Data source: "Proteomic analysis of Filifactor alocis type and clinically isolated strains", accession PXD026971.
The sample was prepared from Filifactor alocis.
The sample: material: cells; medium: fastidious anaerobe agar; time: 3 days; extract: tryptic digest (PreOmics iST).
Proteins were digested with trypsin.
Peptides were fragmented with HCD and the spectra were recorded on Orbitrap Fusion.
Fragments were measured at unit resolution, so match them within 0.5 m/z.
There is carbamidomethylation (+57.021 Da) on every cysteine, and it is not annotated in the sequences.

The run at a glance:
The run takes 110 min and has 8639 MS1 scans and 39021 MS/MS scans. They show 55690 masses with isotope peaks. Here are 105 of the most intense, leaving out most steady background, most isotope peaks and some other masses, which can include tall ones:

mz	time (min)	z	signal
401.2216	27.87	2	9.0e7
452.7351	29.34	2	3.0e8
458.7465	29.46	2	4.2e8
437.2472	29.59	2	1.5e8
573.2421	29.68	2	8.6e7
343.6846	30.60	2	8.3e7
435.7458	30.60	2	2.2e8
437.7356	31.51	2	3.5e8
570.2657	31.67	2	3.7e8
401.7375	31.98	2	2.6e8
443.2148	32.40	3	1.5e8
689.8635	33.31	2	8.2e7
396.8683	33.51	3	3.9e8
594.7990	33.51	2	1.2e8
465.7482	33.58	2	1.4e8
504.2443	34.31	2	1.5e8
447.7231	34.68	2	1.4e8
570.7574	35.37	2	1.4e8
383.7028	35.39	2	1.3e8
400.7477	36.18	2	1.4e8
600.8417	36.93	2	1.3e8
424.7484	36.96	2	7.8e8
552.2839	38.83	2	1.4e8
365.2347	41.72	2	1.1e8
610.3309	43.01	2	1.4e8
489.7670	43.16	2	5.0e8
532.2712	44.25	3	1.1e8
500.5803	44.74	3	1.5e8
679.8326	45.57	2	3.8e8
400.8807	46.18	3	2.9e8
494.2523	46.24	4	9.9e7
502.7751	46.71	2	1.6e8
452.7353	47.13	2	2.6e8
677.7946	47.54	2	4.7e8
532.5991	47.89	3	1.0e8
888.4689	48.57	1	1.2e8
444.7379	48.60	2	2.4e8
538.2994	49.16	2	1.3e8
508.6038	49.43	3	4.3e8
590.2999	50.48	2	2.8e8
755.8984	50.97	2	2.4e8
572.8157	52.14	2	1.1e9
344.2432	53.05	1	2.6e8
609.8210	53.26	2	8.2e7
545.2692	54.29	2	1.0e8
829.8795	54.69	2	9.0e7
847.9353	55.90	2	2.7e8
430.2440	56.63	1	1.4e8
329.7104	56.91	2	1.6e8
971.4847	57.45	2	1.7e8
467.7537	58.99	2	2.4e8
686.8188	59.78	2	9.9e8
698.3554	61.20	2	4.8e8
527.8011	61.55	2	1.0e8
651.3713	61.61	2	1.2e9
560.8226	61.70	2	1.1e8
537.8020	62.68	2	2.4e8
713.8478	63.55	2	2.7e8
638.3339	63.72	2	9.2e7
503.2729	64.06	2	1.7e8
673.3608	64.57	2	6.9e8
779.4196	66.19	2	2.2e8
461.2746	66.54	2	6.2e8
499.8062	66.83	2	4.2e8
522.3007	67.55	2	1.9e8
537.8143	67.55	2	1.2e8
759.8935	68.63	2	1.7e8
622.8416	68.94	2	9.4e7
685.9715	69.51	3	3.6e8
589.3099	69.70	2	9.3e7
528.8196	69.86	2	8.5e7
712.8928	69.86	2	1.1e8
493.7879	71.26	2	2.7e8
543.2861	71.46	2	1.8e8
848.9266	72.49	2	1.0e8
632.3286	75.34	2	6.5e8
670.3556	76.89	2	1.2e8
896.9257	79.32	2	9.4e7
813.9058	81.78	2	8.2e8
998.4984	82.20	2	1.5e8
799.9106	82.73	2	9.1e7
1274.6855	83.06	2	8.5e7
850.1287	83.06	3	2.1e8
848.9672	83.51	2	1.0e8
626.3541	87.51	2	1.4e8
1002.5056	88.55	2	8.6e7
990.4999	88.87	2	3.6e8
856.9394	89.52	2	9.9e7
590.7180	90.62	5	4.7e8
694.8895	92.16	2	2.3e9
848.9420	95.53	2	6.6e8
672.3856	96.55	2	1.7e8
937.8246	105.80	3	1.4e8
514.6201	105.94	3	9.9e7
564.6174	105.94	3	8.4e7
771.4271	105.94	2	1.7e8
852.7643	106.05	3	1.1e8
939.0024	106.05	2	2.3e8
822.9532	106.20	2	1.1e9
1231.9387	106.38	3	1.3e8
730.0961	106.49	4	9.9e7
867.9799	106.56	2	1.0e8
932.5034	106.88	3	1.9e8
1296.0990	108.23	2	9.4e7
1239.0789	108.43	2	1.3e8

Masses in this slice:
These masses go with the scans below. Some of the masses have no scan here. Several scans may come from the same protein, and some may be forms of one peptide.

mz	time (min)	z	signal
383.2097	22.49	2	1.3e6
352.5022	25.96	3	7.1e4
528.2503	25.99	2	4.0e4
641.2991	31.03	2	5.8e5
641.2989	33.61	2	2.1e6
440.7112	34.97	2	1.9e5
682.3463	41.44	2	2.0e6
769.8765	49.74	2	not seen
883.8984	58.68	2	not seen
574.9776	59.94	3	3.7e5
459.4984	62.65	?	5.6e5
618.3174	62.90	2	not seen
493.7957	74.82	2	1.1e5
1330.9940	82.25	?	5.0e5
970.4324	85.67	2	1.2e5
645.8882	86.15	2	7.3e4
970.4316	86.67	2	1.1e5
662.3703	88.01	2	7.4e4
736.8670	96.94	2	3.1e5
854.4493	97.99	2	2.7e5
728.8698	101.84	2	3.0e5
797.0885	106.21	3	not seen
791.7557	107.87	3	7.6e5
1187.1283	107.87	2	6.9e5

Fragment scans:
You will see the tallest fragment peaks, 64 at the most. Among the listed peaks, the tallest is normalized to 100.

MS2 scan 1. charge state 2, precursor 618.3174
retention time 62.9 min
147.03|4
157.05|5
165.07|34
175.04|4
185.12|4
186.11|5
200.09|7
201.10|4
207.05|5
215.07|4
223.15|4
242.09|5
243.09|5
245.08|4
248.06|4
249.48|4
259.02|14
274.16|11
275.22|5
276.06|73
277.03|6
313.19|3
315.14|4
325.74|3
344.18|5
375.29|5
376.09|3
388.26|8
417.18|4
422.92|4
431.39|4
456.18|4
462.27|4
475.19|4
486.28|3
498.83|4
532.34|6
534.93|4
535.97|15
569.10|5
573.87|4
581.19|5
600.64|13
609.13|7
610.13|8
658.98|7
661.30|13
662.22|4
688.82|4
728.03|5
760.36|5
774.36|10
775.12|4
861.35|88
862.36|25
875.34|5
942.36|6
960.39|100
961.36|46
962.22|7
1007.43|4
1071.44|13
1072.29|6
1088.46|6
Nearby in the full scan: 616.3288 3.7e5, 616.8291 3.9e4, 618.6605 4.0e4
Peak annotations: 175.04 y1 +R | 274.16 y2 +V | 532.34 y4 +EE | 661.30 y5 +E | 774.36 y6 +L | 861.35 y7 +S | 960.39 y8 +V | 1088.46 y9 +Q | 276.06 b2 +FQ | 462.27 b4 +VS | 157.05 y1-H2O | 942.36 y8-H2O | 1071.44 y9-NH3 | 535.97 y9-H2O++ | 259.02 b2-NH3 | 248.06 a2 | 610.13 precursor-NH3++ | 662.22 y5 13C | 862.36 y7 13C | 961.36 y8 13C | 1072.29 y9-NH3 13C
Putative IDs:
1. FQVSLEEEVR | 0.99

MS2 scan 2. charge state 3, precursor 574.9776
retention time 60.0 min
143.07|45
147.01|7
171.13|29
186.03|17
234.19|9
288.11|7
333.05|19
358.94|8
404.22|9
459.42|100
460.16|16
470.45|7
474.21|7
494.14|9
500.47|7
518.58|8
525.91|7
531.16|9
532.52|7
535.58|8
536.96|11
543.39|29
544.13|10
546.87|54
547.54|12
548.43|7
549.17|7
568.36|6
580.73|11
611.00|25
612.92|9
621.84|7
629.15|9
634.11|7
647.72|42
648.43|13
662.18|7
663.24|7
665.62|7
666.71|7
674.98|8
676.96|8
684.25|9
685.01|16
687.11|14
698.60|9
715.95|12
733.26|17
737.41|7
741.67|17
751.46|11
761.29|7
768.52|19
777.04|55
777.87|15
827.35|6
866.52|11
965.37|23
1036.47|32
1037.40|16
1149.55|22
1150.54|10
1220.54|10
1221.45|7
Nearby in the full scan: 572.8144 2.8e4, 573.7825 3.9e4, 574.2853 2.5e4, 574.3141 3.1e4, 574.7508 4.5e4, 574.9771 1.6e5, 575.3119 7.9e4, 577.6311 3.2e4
Peak annotations: 147.01 y1 +K | 234.19 y2 +S | 751.46 y6 | 866.52 y7 +D | 965.37 y8 +V | 1036.47 y9 +A | 1149.55 y10 +I | 1220.54 y11 +A | 611.00 y11++ | 684.25 y12++ +F | 741.67 y13++ +N | 777.04 y14++ +A | 171.13 b2 +AV | 474.21 y8-H2O++ | 143.07 a2 | 518.58 y9++ or y14+++ | 1037.40 y9 13C | 1150.54 y10 13C | 1221.45 y11 13C
Putative IDs:
1. AVANFAIAVDRPYTSK | 0.99

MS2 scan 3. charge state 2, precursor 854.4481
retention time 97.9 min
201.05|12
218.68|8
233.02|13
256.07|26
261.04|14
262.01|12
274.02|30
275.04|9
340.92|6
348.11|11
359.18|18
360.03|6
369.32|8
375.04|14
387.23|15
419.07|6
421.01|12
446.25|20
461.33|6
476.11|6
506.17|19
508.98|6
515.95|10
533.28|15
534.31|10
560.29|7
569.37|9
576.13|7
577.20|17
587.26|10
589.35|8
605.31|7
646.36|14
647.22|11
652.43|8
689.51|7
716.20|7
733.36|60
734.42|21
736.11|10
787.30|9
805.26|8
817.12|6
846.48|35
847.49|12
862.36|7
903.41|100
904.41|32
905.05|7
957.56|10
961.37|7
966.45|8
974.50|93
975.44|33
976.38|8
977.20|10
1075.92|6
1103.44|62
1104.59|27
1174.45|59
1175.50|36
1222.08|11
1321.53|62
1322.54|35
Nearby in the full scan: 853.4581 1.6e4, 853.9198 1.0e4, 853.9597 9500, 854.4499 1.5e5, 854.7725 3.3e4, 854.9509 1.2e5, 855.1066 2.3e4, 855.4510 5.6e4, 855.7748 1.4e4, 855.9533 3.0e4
Peak annotations: 375.04 y3 +LSR | 446.25 y4 +A | 533.28 y5 +S | 646.36 y6 +L | 733.36 y7 +S | 846.48 y8 +L | 903.41 y9 +G | 974.50 y10 +A | 1103.44 y11 +E | 1174.45 y12 +A | 1321.53 y13 +F | 274.02 b3 +GTD | 387.23 b4 +I | 605.31 b6 +FA | 805.26 b8 +EA | 862.36 b9 +G | 652.43 y13-H2O++ | 256.07 b3-H2O | 587.26 b6-H2O | 716.20 b7-H2O | 787.30 b8-H2O | 359.18 a4 | 506.17 a5 | 577.20 a6 | 957.56 y10-NH3 or b10-H2O | 847.49 y8 13C | 904.41 y9 13C | 1104.59 y11 13C | 1322.54 y13 13C
Putative IDs:
1. GTDIFAEAGLSLSALSR | 0.99

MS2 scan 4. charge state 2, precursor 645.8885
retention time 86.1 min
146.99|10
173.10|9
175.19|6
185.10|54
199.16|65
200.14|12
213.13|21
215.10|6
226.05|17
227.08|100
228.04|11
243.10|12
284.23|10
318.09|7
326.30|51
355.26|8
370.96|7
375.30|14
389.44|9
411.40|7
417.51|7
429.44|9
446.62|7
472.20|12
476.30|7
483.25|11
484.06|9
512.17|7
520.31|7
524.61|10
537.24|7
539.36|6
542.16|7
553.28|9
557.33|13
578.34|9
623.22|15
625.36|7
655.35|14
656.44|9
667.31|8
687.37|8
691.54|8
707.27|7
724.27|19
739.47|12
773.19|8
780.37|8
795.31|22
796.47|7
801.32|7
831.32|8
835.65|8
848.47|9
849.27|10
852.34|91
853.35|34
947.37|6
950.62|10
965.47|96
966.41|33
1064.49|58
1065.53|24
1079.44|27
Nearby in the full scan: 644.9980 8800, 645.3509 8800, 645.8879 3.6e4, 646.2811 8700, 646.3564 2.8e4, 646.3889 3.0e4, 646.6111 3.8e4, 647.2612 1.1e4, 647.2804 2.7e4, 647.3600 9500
Peak annotations: 146.99 y1 +K | 476.30 y4 +SLE | 623.22 y5 +F | 724.27 y6 +T | 795.31 y7 +A | 852.34 y8 +G | 965.47 y9 +L | 483.25 y9++ | 1064.49 y10 +V | 227.08 b2 +LL | 326.30 b3 +V | 707.27 y6-NH3 | 947.37 y9-H2O | 199.16 a2 | 539.36 a6 | 796.47 y7 13C | 853.35 y8 13C | 966.41 y9 13C | 1065.53 y10 13C
Putative IDs:
1. LLVLGATFSLEK | 0.99

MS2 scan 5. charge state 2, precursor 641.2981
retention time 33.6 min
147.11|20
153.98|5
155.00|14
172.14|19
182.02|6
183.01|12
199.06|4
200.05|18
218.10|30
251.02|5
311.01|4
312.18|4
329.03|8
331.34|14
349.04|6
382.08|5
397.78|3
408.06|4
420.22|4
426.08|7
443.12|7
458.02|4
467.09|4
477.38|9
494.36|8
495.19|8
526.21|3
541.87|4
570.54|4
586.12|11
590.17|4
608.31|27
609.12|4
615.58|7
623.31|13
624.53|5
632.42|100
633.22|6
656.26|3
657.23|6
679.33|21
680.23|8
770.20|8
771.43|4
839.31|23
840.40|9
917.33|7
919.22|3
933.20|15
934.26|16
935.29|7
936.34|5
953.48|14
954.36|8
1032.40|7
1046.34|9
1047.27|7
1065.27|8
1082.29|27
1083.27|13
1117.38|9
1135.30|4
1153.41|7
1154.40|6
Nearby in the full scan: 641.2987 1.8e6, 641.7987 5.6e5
Peak annotations: 147.11 y1 +K | 218.10 y2 +A | 494.36 y4 +YL | 608.31 y5 +N | 679.33 y6 +A | 839.31 y7 +C | 420.22 y7++ | 953.48 y8 +N | 477.38 y8++ | 541.87 y9++ +E | 1153.41 y10 +A | 200.05 b2 +QA | 329.03 b3 +E | 443.12 b4 +N | 182.02 b2-H2O | 183.01 b2-NH3 | 311.01 b3-H2O | 426.08 b4-NH3 | 586.12 b5-NH3 | 656.26 b6-H2O | 657.23 b6-NH3 | 770.20 b7-H2O | 934.26 b8-NH3 | 1046.34 b9-H2O | 1117.38 b10-H2O | 172.14 a2 | 331.34 y3 or y6-H2O++ | 632.42 precursor-H2O++ | 609.12 y5 13C | 680.23 y6 13C | 840.40 y7 13C | 935.29 b8-NH3 13C | 954.36 y8 13C | 1047.27 b9-H2O 13C | 1154.40 y10 13C
Putative IDs:
1. QAENCANYLAK | 0.99

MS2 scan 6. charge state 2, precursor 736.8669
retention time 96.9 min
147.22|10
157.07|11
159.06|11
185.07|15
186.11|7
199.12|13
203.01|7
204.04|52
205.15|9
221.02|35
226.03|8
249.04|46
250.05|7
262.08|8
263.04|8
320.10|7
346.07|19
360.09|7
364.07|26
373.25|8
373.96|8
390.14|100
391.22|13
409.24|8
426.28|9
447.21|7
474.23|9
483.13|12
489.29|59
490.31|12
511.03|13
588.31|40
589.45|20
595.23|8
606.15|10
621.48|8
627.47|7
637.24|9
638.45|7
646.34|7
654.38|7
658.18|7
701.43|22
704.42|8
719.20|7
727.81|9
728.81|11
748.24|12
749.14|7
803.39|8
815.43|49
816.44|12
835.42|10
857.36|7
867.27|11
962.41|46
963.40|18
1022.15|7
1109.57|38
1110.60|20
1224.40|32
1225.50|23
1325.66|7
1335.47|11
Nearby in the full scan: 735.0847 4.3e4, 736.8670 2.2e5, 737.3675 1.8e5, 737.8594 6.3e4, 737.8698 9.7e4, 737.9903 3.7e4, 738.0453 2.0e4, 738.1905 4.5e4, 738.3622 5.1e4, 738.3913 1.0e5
Peak annotations: 147.22 y1 +K | 204.04 y2 +G | 390.14 y3 +W | 489.29 y4 +V | 588.31 y5 +V | 701.43 y6 +I | 815.43 y7 +N | 962.41 y8 +F | 1109.57 y9 +F | 1224.40 y10 +D | 1325.66 y11 +T | 249.04 b2 +M(ox)T | 364.07 b3 +D | 511.03 b4 +F | 658.18 b5 +F | 373.25 y3-NH3 | 654.38 y11-H2O++ | 346.07 b3-H2O | 867.27 b7-H2O | 221.02 a2 | 483.13 a4 | 857.36 a7 | 727.81 precursor-H2O++ | 728.81 precursor-NH3++ | 159.06 imm. W | 391.22 y3 13C | 490.31 y4 13C | 589.45 y5 13C | 816.44 y7 13C | 963.40 y8 13C | 1110.60 y9 13C | 1225.50 y10 13C
Putative IDs:
1. M(ox)TDFFNIVVWGK | 0.99

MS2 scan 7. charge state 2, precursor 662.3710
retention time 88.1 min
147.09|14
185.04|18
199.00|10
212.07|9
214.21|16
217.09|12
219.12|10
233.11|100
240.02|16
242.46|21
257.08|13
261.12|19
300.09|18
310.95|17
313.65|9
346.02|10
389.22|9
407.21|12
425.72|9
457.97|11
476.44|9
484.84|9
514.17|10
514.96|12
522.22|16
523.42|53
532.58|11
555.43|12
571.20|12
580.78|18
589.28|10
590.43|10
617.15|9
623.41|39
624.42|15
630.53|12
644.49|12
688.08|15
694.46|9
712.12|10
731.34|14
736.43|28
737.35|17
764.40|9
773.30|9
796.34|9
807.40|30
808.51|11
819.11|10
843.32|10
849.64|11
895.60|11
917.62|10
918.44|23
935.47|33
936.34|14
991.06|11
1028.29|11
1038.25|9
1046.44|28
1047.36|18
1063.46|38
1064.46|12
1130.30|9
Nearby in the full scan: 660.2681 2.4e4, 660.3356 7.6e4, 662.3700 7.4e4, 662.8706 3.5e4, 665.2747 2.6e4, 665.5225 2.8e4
Peak annotations: 147.09 y1 +K | 407.21 y3 +FL | 522.22 y4 +D | 623.41 y5 +T | 736.43 y6 +L | 807.40 y7 +A | 935.47 y8 +Q | 1063.46 y9 +Q | 261.12 b2 +FI | 389.22 b3 +Q | 918.44 y8-NH3 | 523.42 y9-H2O++ | 571.20 b5-NH3 | 1046.44 b9-H2O | 233.11 a2 | 624.42 y5 13C | 737.35 y6 13C | 808.51 y7 13C | 936.34 y8 13C | 1047.36 b9-H2O 13C
Putative IDs:
1. FIQQALTDFLK | 0.99

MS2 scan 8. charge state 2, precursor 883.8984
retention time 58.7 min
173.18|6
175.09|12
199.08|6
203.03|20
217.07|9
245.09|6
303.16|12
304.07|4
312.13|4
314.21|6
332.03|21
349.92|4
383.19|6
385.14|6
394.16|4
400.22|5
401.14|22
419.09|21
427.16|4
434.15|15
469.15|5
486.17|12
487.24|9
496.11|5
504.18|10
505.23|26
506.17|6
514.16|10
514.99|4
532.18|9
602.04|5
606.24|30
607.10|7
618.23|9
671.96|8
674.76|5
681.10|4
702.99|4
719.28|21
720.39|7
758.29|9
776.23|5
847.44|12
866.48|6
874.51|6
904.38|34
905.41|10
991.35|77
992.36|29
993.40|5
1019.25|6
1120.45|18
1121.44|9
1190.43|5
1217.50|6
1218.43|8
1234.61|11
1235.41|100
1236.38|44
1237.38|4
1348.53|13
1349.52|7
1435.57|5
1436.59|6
Peak annotations: nothing assigned
Putative IDs: no confident match

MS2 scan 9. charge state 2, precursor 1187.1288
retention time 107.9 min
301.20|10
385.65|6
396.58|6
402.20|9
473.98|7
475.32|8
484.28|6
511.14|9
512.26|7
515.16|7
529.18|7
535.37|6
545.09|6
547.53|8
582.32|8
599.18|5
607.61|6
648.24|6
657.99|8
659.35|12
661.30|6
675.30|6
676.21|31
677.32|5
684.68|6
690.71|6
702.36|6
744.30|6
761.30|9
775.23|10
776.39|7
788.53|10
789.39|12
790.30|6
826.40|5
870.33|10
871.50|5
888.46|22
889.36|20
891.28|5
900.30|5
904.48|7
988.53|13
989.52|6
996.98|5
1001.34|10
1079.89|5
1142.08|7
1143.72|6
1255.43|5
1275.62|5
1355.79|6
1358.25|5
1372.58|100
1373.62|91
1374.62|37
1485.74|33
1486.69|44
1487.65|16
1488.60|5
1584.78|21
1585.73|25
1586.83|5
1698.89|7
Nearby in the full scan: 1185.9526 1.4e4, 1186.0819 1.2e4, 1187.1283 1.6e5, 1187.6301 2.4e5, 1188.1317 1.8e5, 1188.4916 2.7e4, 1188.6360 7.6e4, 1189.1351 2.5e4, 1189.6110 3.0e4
Peak annotations: 675.30 y5 | 788.53 y6 +L | 988.53 y8 +AE | 1275.62 y11 +SSI | 1372.58 y12 +P | 1485.74 y13 +L | 1584.78 y14 +V | 676.21 b7 | 789.39 b8 +L | 888.46 b9 +V | 1001.34 b10 +L | 1585.73 b16 | 1698.89 b17 +L | 402.20 y3-NH3 | 900.30 y7-NH3 | 511.14 b6-H2O | 870.33 b9-H2O | 648.24 a7 | 761.30 a8 | 677.32 b7 13C | 790.30 b8 13C | 871.50 b9-H2O 13C | 989.52 y8 13C | 1373.62 y12 13C | 1586.83 b16 13C
Putative IDs:
1. IGGDADFLVLPSSIAELQQLMR | 0.90

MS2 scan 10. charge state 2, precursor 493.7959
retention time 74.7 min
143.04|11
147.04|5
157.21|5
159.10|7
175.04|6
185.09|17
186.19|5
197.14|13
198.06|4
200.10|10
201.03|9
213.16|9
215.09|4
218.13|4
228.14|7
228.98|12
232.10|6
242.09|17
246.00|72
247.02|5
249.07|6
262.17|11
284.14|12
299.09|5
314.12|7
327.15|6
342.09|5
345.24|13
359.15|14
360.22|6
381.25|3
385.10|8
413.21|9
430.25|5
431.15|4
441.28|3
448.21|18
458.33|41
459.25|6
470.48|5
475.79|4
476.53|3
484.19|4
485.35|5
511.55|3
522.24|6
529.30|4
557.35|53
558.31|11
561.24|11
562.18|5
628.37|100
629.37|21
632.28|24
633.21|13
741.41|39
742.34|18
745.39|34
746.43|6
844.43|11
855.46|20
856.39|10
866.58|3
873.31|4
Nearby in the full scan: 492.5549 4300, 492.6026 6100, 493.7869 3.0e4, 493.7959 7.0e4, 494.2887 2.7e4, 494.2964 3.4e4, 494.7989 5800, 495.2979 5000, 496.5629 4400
Peak annotations: 175.04 y1 +R | 232.10 y2 +G | 345.24 y3 +I | 458.33 y4 +L | 557.35 y5 +V | 628.37 y6 +A | 741.41 y7 +I | 855.46 y8 +N | 246.00 b2 +MN | 359.15 b3 +I | 430.25 b4 +A | 529.30 b5 +V | 215.09 y2-NH3 | 327.15 y3-H2O | 441.28 y4-NH3 | 228.14 b2-H2O | 228.98 b2-NH3 | 342.09 b3-NH3 | 413.21 b4-NH3 | 218.13 a2 | 459.25 y4 13C | 558.31 y5 13C | 629.37 y6 13C | 742.34 y7 13C | 856.39 y8 13C
Putative IDs:
1. MNIAVLIGR | 0.99

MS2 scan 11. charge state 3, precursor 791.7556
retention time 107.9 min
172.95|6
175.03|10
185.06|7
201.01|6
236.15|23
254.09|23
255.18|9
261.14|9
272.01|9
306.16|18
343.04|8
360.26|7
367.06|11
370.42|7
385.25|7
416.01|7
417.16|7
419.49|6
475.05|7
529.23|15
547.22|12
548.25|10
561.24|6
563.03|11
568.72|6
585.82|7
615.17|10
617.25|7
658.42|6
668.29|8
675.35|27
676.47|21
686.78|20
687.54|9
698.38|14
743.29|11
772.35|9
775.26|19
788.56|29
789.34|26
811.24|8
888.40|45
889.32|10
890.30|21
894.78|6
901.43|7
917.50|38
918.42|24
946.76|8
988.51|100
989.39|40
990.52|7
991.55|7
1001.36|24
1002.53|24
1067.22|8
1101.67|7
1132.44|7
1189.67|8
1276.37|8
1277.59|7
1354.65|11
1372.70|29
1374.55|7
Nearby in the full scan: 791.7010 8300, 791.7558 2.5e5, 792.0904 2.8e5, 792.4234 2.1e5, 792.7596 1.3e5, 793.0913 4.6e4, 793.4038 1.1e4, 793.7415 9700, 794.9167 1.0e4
The same neutral mass as scan 9, in a different charge state and at about the same time. Shared peaks include that scan's b9, y5, y6, y8 and y12.
Peak annotations: 175.03 y1 +R | 306.16 y2 +M | 547.22 y4 +QL | 675.35 y5 +Q | 788.56 y6 +L | 917.50 y7 +E | 988.51 y8 +A | 1101.67 y9 +I | 1372.70 y12 +PSS | 686.78 y12++ | 743.29 y13++ +L | 343.04 b4 | 529.23 b6 +AD | 888.40 b9 +FLV | 772.35 b8-NH3 | 889.32 b9 13C | 918.42 y7 13C | 989.39 y8 13C
Putative IDs:
1. IGGDADFLVLPSSIAELQQLMR | 0.99

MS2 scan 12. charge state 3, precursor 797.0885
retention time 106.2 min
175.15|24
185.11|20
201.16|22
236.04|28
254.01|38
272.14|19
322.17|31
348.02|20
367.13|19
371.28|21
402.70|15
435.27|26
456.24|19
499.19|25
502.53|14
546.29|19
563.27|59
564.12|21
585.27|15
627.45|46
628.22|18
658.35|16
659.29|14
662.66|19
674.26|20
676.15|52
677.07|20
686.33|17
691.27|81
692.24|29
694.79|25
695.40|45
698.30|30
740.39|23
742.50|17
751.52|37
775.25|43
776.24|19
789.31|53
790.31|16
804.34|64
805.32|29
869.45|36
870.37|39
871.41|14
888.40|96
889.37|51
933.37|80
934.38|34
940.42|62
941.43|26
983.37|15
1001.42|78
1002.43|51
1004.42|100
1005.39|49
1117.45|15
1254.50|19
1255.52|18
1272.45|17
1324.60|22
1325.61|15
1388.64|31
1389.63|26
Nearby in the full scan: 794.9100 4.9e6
Compared with scan 11, this peptide measures about 16.00 Da heavier. The peaks in common include that scan's b9 and y1. Moved by the same mass: that scan's y2 to 322.17, y4 to 563.27, y5 to 691.27, y6 to 804.34, y7 to 933.37.
Peak annotations: 175.15 y1 +R | 322.17 y2 +M(ox) | 435.27 y3 +L | 563.27 y4 +Q | 691.27 y5 +Q | 804.34 y6 +L | 402.70 y6++ | 933.37 y7 +E | 1004.42 y8 +A | 1117.45 y9 +I | 1388.64 y12 +PSS | 694.79 y12++ | 751.52 y13++ +L | 676.15 b7 | 789.31 b8 +L | 888.40 b9 +V | 1001.42 b10 +L | 1272.45 b13 +PSS | 674.26 y5-NH3 | 742.50 y13-H2O++ | 870.37 b9-H2O | 983.37 b10-H2O | 564.12 y4 13C | 677.07 b7 13C | 692.24 y5 13C | 790.31 b8 13C | 805.32 y6 13C | 871.41 b9-H2O 13C | 889.37 b9 13C | 934.38 y7 13C | 1002.43 b10 13C | 1005.39 y8 13C | 1389.63 y12 13C
Putative IDs:
1. IGGDADFLVLPSSIAELQQLM(ox)R | 0.99

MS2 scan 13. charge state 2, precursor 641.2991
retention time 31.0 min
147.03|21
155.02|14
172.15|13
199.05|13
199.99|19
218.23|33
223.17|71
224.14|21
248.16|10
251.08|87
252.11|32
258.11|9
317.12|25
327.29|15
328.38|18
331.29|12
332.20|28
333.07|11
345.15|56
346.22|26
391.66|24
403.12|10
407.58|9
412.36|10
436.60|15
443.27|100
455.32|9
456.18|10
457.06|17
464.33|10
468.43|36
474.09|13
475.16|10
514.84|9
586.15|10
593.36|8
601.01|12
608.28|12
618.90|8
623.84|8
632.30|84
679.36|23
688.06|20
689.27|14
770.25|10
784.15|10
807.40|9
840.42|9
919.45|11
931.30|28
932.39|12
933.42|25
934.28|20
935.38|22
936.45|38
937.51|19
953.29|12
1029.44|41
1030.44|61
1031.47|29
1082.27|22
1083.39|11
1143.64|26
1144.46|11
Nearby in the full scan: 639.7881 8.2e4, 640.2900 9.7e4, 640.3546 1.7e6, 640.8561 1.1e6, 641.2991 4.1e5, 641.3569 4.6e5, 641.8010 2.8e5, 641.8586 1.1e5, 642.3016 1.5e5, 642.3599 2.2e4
The same precursor as scan 5, but 3 min earlier. Recurring here: that scan's b2, b4, y1, y2, y5, y6 and y8.
Peak annotations: 147.03 y1 +K | 218.23 y2 +A | 331.29 y3 +L | 608.28 y5 +NY | 679.36 y6 +A | 953.29 y8 +NC | 199.99 b2 +QA | 443.27 b4 +EN | 586.15 b5-NH3 | 770.25 b7-H2O | 933.42 b8-H2O | 172.15 a2 | 632.30 precursor-H2O++
Putative IDs:
1. QAENCANYLAK | 0.99

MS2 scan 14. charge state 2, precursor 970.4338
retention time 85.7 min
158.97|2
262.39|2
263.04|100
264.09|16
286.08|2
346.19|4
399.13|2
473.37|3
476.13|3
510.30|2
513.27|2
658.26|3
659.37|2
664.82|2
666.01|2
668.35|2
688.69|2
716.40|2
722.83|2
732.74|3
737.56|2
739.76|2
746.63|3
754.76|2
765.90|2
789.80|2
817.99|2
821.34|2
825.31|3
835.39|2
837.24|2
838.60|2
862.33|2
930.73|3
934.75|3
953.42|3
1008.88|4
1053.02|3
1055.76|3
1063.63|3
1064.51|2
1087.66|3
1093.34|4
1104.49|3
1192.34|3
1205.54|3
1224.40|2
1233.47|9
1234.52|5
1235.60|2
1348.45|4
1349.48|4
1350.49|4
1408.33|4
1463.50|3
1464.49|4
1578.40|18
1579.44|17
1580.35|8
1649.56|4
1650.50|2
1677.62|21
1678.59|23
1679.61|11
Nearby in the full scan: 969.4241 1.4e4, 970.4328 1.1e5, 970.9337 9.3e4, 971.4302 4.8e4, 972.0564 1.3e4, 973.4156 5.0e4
Peak annotations: 263.04 y2 +PF | 286.08 b3 +GLD | 862.33 b8 | 1104.49 b10 +EL | 1233.47 b11 +E | 1348.45 b12 +D | 1463.50 b13 +D | 1578.40 b14 +D | 1677.62 b15 +V | 1205.54 a11 | 1579.44 b14 13C | 1678.59 b15 13C
Putative IDs:
1. GLDAEGYRELEDDDVPF | 0.99

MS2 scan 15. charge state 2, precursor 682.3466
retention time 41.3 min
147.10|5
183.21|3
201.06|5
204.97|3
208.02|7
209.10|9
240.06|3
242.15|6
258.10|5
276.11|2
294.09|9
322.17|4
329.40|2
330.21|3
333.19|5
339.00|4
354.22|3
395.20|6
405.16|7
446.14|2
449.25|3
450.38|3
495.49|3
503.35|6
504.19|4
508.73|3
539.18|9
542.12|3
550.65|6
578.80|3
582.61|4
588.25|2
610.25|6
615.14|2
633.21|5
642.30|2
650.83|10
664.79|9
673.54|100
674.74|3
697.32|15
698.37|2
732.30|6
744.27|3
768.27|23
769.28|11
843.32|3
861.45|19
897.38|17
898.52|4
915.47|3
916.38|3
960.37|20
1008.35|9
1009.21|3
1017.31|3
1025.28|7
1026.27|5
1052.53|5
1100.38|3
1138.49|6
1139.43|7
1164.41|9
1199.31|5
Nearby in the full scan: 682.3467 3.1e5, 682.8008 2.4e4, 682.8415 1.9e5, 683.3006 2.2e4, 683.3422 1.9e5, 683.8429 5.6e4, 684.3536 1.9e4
Peak annotations: 147.10 y1 +K | 294.09 y2 +F | 395.20 y3 +T | 539.18 y5 +GS | 610.25 y6 +A | 697.32 y7 +S | 768.27 y8 +A | 897.38 y9 +E | 1138.49 y11 +IQ | 339.00 b3 +QPI | 276.11 y2-H2O | 1008.35 y10-NH3 | 208.02 b2-H2O | 209.10 b2-NH3 | 322.17 b3-NH3 | 673.54 precursor-H2O++ | 698.37 y7 13C | 769.28 y8 13C | 898.52 y9 13C | 1009.21 y10-NH3 13C
Putative IDs:
1. QPIQEASAGSTFK | 0.99

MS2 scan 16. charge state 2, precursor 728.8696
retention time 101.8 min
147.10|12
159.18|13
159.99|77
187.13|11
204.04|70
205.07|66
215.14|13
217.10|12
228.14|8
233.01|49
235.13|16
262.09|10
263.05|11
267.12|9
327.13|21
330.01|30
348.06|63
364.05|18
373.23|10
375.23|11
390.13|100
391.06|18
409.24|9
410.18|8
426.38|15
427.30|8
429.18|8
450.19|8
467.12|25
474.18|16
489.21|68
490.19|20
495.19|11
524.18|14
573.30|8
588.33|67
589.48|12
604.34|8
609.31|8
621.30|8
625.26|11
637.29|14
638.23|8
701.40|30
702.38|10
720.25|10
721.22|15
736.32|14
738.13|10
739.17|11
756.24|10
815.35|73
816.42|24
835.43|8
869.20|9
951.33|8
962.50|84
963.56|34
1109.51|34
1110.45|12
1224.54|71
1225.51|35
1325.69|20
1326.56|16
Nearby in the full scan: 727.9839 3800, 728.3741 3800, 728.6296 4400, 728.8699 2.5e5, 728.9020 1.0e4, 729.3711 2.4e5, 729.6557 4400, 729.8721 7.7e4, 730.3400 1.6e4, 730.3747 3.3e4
Relative to scan 6, this peptide measures about 15.99 Da lighter. The peaks in common include scan 6's y4, y5, y6, y7, y8, y9, y10 and y11. Shifted by that mass: that scan's b2 to 233.01, b3 to 348.06, b4 to 495.19.
Peak annotations: 147.10 y1 +K | 204.04 y2 +G | 390.13 y3 +W | 489.21 y4 +V | 588.33 y5 +V | 701.40 y6 +I | 815.35 y7 +N | 962.50 y8 +F | 1109.51 y9 +F | 1224.54 y10 +D | 1325.69 y11 +T | 233.01 b2 +MT | 348.06 b3 +D | 495.19 b4 +F | 756.24 b6 +FN | 869.20 b7 +I | 215.14 b2-H2O | 330.01 b3-H2O | 738.13 b6-H2O | 739.17 b6-NH3 | 951.33 b8-NH3 | 467.12 a4 | 391.06 y3 13C | 490.19 y4 13C | 589.48 y5 13C | 702.38 y6 13C | 816.42 y7 13C | 963.56 y8 13C | 1110.45 y9 13C | 1225.51 y10 13C | 1326.56 y11 13C
Putative IDs:
1. MTDFFNIVVWGK | 0.99

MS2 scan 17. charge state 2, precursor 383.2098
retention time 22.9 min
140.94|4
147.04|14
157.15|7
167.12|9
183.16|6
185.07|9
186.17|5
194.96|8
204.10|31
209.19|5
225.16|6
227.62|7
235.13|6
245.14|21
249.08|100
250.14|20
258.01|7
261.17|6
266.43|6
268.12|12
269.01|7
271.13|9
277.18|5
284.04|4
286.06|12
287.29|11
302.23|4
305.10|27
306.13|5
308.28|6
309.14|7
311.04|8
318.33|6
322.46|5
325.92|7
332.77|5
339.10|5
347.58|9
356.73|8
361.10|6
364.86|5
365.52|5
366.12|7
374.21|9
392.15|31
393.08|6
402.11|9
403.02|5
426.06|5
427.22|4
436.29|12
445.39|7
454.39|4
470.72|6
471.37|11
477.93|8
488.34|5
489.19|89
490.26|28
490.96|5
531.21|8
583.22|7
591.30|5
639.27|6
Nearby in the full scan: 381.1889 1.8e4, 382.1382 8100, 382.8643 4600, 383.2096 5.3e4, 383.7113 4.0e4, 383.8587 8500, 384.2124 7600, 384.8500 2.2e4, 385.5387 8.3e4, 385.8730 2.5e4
Peak annotations: 147.04 y1 +K | 204.10 y2 +G | 305.10 y3 +T | 392.15 y4 +S | 489.19 y5 +P | 245.14 y5++ | 277.18 b2 +YI | 249.08 a2 | 393.08 y4 13C | 490.26 y5 13C
Putative IDs:
1. YIPSTGK | 0.75

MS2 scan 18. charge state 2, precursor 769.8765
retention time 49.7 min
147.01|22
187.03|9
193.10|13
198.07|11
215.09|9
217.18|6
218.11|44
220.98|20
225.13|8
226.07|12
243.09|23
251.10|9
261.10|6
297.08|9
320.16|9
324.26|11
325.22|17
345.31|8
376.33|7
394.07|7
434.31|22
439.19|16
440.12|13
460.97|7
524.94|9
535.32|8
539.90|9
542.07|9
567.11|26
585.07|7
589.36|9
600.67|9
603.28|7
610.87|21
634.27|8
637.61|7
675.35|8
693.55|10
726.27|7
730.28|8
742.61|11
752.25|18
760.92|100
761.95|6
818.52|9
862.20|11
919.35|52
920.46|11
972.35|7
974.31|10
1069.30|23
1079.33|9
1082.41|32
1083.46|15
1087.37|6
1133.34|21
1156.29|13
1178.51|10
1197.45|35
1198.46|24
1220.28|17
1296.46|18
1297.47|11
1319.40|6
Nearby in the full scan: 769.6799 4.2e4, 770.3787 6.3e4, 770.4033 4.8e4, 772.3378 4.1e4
Peak annotations: 147.01 y1 +K | 634.27 y6 | 919.35 y9 +GNN | 1082.41 y10 +Y | 1197.45 y11 +D | 1296.46 y12 +V | 730.28 y7-H2O | 225.13 b2-H2O | 226.07 b2-NH3 | 439.19 b4-H2O | 603.28 b5-NH3 | 974.31 b9-H2O | 1087.37 b10-H2O | 215.09 a2 | 243.09 b2 or y2-NH3 | 760.92 precursor-H2O++ | 920.46 y9 13C | 1083.46 y10 13C | 1198.46 y11 13C | 1297.47 y12 13C
Putative IDs:
1. QNVDYGNNSISSLK | 0.99

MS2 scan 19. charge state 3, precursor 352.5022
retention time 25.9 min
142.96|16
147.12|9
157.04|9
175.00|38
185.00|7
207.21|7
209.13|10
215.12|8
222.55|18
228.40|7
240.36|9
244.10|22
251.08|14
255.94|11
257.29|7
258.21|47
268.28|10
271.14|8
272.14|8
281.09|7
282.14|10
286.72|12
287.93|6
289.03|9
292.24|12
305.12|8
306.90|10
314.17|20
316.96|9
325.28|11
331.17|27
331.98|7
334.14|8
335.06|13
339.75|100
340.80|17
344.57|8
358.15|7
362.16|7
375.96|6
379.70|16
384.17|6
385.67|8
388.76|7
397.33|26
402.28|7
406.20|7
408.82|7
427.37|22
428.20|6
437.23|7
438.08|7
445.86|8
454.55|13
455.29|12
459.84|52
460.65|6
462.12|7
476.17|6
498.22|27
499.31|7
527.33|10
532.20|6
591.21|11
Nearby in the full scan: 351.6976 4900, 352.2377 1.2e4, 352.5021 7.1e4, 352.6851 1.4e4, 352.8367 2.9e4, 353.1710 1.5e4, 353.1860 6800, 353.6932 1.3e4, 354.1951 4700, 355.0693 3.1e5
Peak annotations: 175.00 y1 +R | 331.17 y2 +R | 258.21 y4++ +AL | 339.75 y5++ +Y | 397.33 y6++ +D | 271.14 b4++ | 306.90 b5++ +A
Putative IDs:
1. M(ox)DDYALRR | 0.99

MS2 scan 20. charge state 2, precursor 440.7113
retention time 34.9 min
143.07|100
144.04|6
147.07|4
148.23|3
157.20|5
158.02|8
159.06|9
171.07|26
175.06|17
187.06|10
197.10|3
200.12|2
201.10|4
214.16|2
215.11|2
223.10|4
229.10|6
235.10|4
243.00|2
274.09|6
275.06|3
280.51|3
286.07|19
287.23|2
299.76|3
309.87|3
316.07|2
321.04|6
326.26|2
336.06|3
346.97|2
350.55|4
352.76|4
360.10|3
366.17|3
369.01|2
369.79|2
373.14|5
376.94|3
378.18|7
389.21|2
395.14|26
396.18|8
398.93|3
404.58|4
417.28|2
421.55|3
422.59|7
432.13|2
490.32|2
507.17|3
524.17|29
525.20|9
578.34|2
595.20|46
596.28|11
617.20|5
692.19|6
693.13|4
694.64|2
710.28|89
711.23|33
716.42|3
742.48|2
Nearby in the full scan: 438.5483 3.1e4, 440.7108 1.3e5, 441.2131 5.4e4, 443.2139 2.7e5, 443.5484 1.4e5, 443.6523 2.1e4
Peak annotations: 175.06 y1 +R | 395.14 y3 +GY | 524.17 y4 +E | 595.20 y5 +A | 710.28 y6 +D | 171.07 b2 +GL | 286.07 b3 +D | 158.02 y1-NH3 | 507.17 y4-NH3 | 692.19 y6-H2O | 143.07 a2 | 396.18 y3 13C | 596.28 y5 13C | 711.23 y6 13C
Putative IDs:
1. GLDAEGYR | 0.99

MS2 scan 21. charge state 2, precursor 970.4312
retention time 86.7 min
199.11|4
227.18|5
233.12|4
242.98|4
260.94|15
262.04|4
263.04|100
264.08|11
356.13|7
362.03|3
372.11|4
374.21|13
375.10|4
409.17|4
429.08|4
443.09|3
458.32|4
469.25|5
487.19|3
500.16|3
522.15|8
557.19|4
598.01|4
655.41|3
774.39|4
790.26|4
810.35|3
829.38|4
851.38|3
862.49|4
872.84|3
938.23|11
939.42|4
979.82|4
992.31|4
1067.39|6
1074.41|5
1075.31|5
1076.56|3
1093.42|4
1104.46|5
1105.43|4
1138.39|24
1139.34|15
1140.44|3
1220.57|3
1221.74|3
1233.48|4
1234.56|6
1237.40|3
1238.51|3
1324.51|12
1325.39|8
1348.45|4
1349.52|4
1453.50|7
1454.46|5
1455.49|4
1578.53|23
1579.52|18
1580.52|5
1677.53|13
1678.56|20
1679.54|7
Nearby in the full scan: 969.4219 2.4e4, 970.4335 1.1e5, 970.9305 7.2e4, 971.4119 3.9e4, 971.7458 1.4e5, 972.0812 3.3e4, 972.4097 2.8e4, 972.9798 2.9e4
The same precursor as scan 14. The peaks in common include that scan's b8, b10, b11, b12, b14, b15 and y2.
Peak annotations: 263.04 y2 +PF | 362.03 y3 +V | 1234.56 y10 | 862.49 b8 | 1104.46 b10 +EL | 1233.48 b11 +E | 1348.45 b12 +D | 1578.53 b14 +DD | 1677.53 b15 +V | 1105.43 b10 13C | 1349.52 b12 13C | 1579.52 b14 13C
Putative IDs:
1. GLDAEGYRELEDDDVPF | 0.99

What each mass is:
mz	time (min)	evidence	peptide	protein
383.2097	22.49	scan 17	YIPSTGK (uncertain)	Single-stranded DNA-binding protein (D6GT00), if the peptide is right
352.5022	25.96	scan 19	M(ox)DDYALRR	murB
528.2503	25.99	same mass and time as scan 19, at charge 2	M(ox)DDYALRR	murB
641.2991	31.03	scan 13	QAENCANYLAK	Single-stranded DNA-binding protein (D6GT00)
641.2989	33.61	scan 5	QAENCANYLAK	Single-stranded DNA-binding protein (D6GT00)
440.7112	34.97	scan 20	GLDAEGYR	Single-stranded DNA-binding protein (D6GT00)
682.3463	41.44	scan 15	QPIQEASAGSTFK	murB
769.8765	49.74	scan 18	QNVDYGNNSISSLK	DNA topoisomerase (ATP-hydrolyzing) (D6GS46)
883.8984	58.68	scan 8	unknown	-
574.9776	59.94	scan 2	AVANFAIAVDRPYTSK	Single-stranded DNA-binding protein (D6GT00)
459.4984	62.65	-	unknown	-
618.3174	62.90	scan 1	FQVSLEEEVR	murB
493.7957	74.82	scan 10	MNIAVLIGR	Single-stranded DNA-binding protein (D6GT00)
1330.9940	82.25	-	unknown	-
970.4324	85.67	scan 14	GLDAEGYRELEDDDVPF	Single-stranded DNA-binding protein (D6GT00)
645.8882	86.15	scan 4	LLVLGATFSLEK	murB
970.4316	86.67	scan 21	GLDAEGYRELEDDDVPF	Single-stranded DNA-binding protein (D6GT00)
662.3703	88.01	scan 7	FIQQALTDFLK	DNA topoisomerase (ATP-hydrolyzing) (D6GS46)
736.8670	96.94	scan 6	M(ox)TDFFNIVVWGK	Single-stranded DNA-binding protein (D6GT00)
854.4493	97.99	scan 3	GTDIFAEAGLSLSALSR	murB
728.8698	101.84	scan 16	MTDFFNIVVWGK	Single-stranded DNA-binding protein (D6GT00)
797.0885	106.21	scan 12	IGGDADFLVLPSSIAELQQLM(ox)R	murB
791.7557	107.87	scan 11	IGGDADFLVLPSSIAELQQLMR	murB
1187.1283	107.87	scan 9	IGGDADFLVLPSSIAELQQLMR	murB

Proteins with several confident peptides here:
- Scans 1, 3, 4, 9, 11, 12, 15 and 19: 6 peptides of UDP-N-acetylenolpyruvoylglucosamine reductase (murB, D6GT21). These scans cover residues 40-61, 104-120, 193-204, 214-221, 225-237 and 297-306 of its 311 residues.
- Scans 2, 5, 6, 10, 13, 14, 16, 20 and 21: 6 peptides of Single-stranded DNA-binding protein (HMPREF0389_01237, D6GT00). These scans cover residues 1-9, 25-40, 45-67 and 153-169 of its 169 residues. Scan 17 may belong here too.
- Scans 7 and 18: 2 peptides of DNA topoisomerase (ATP-hydrolyzing) (HMPREF0389_00402, D6GS46). These scans cover residues 7-20 and 359-369 of its 660 residues.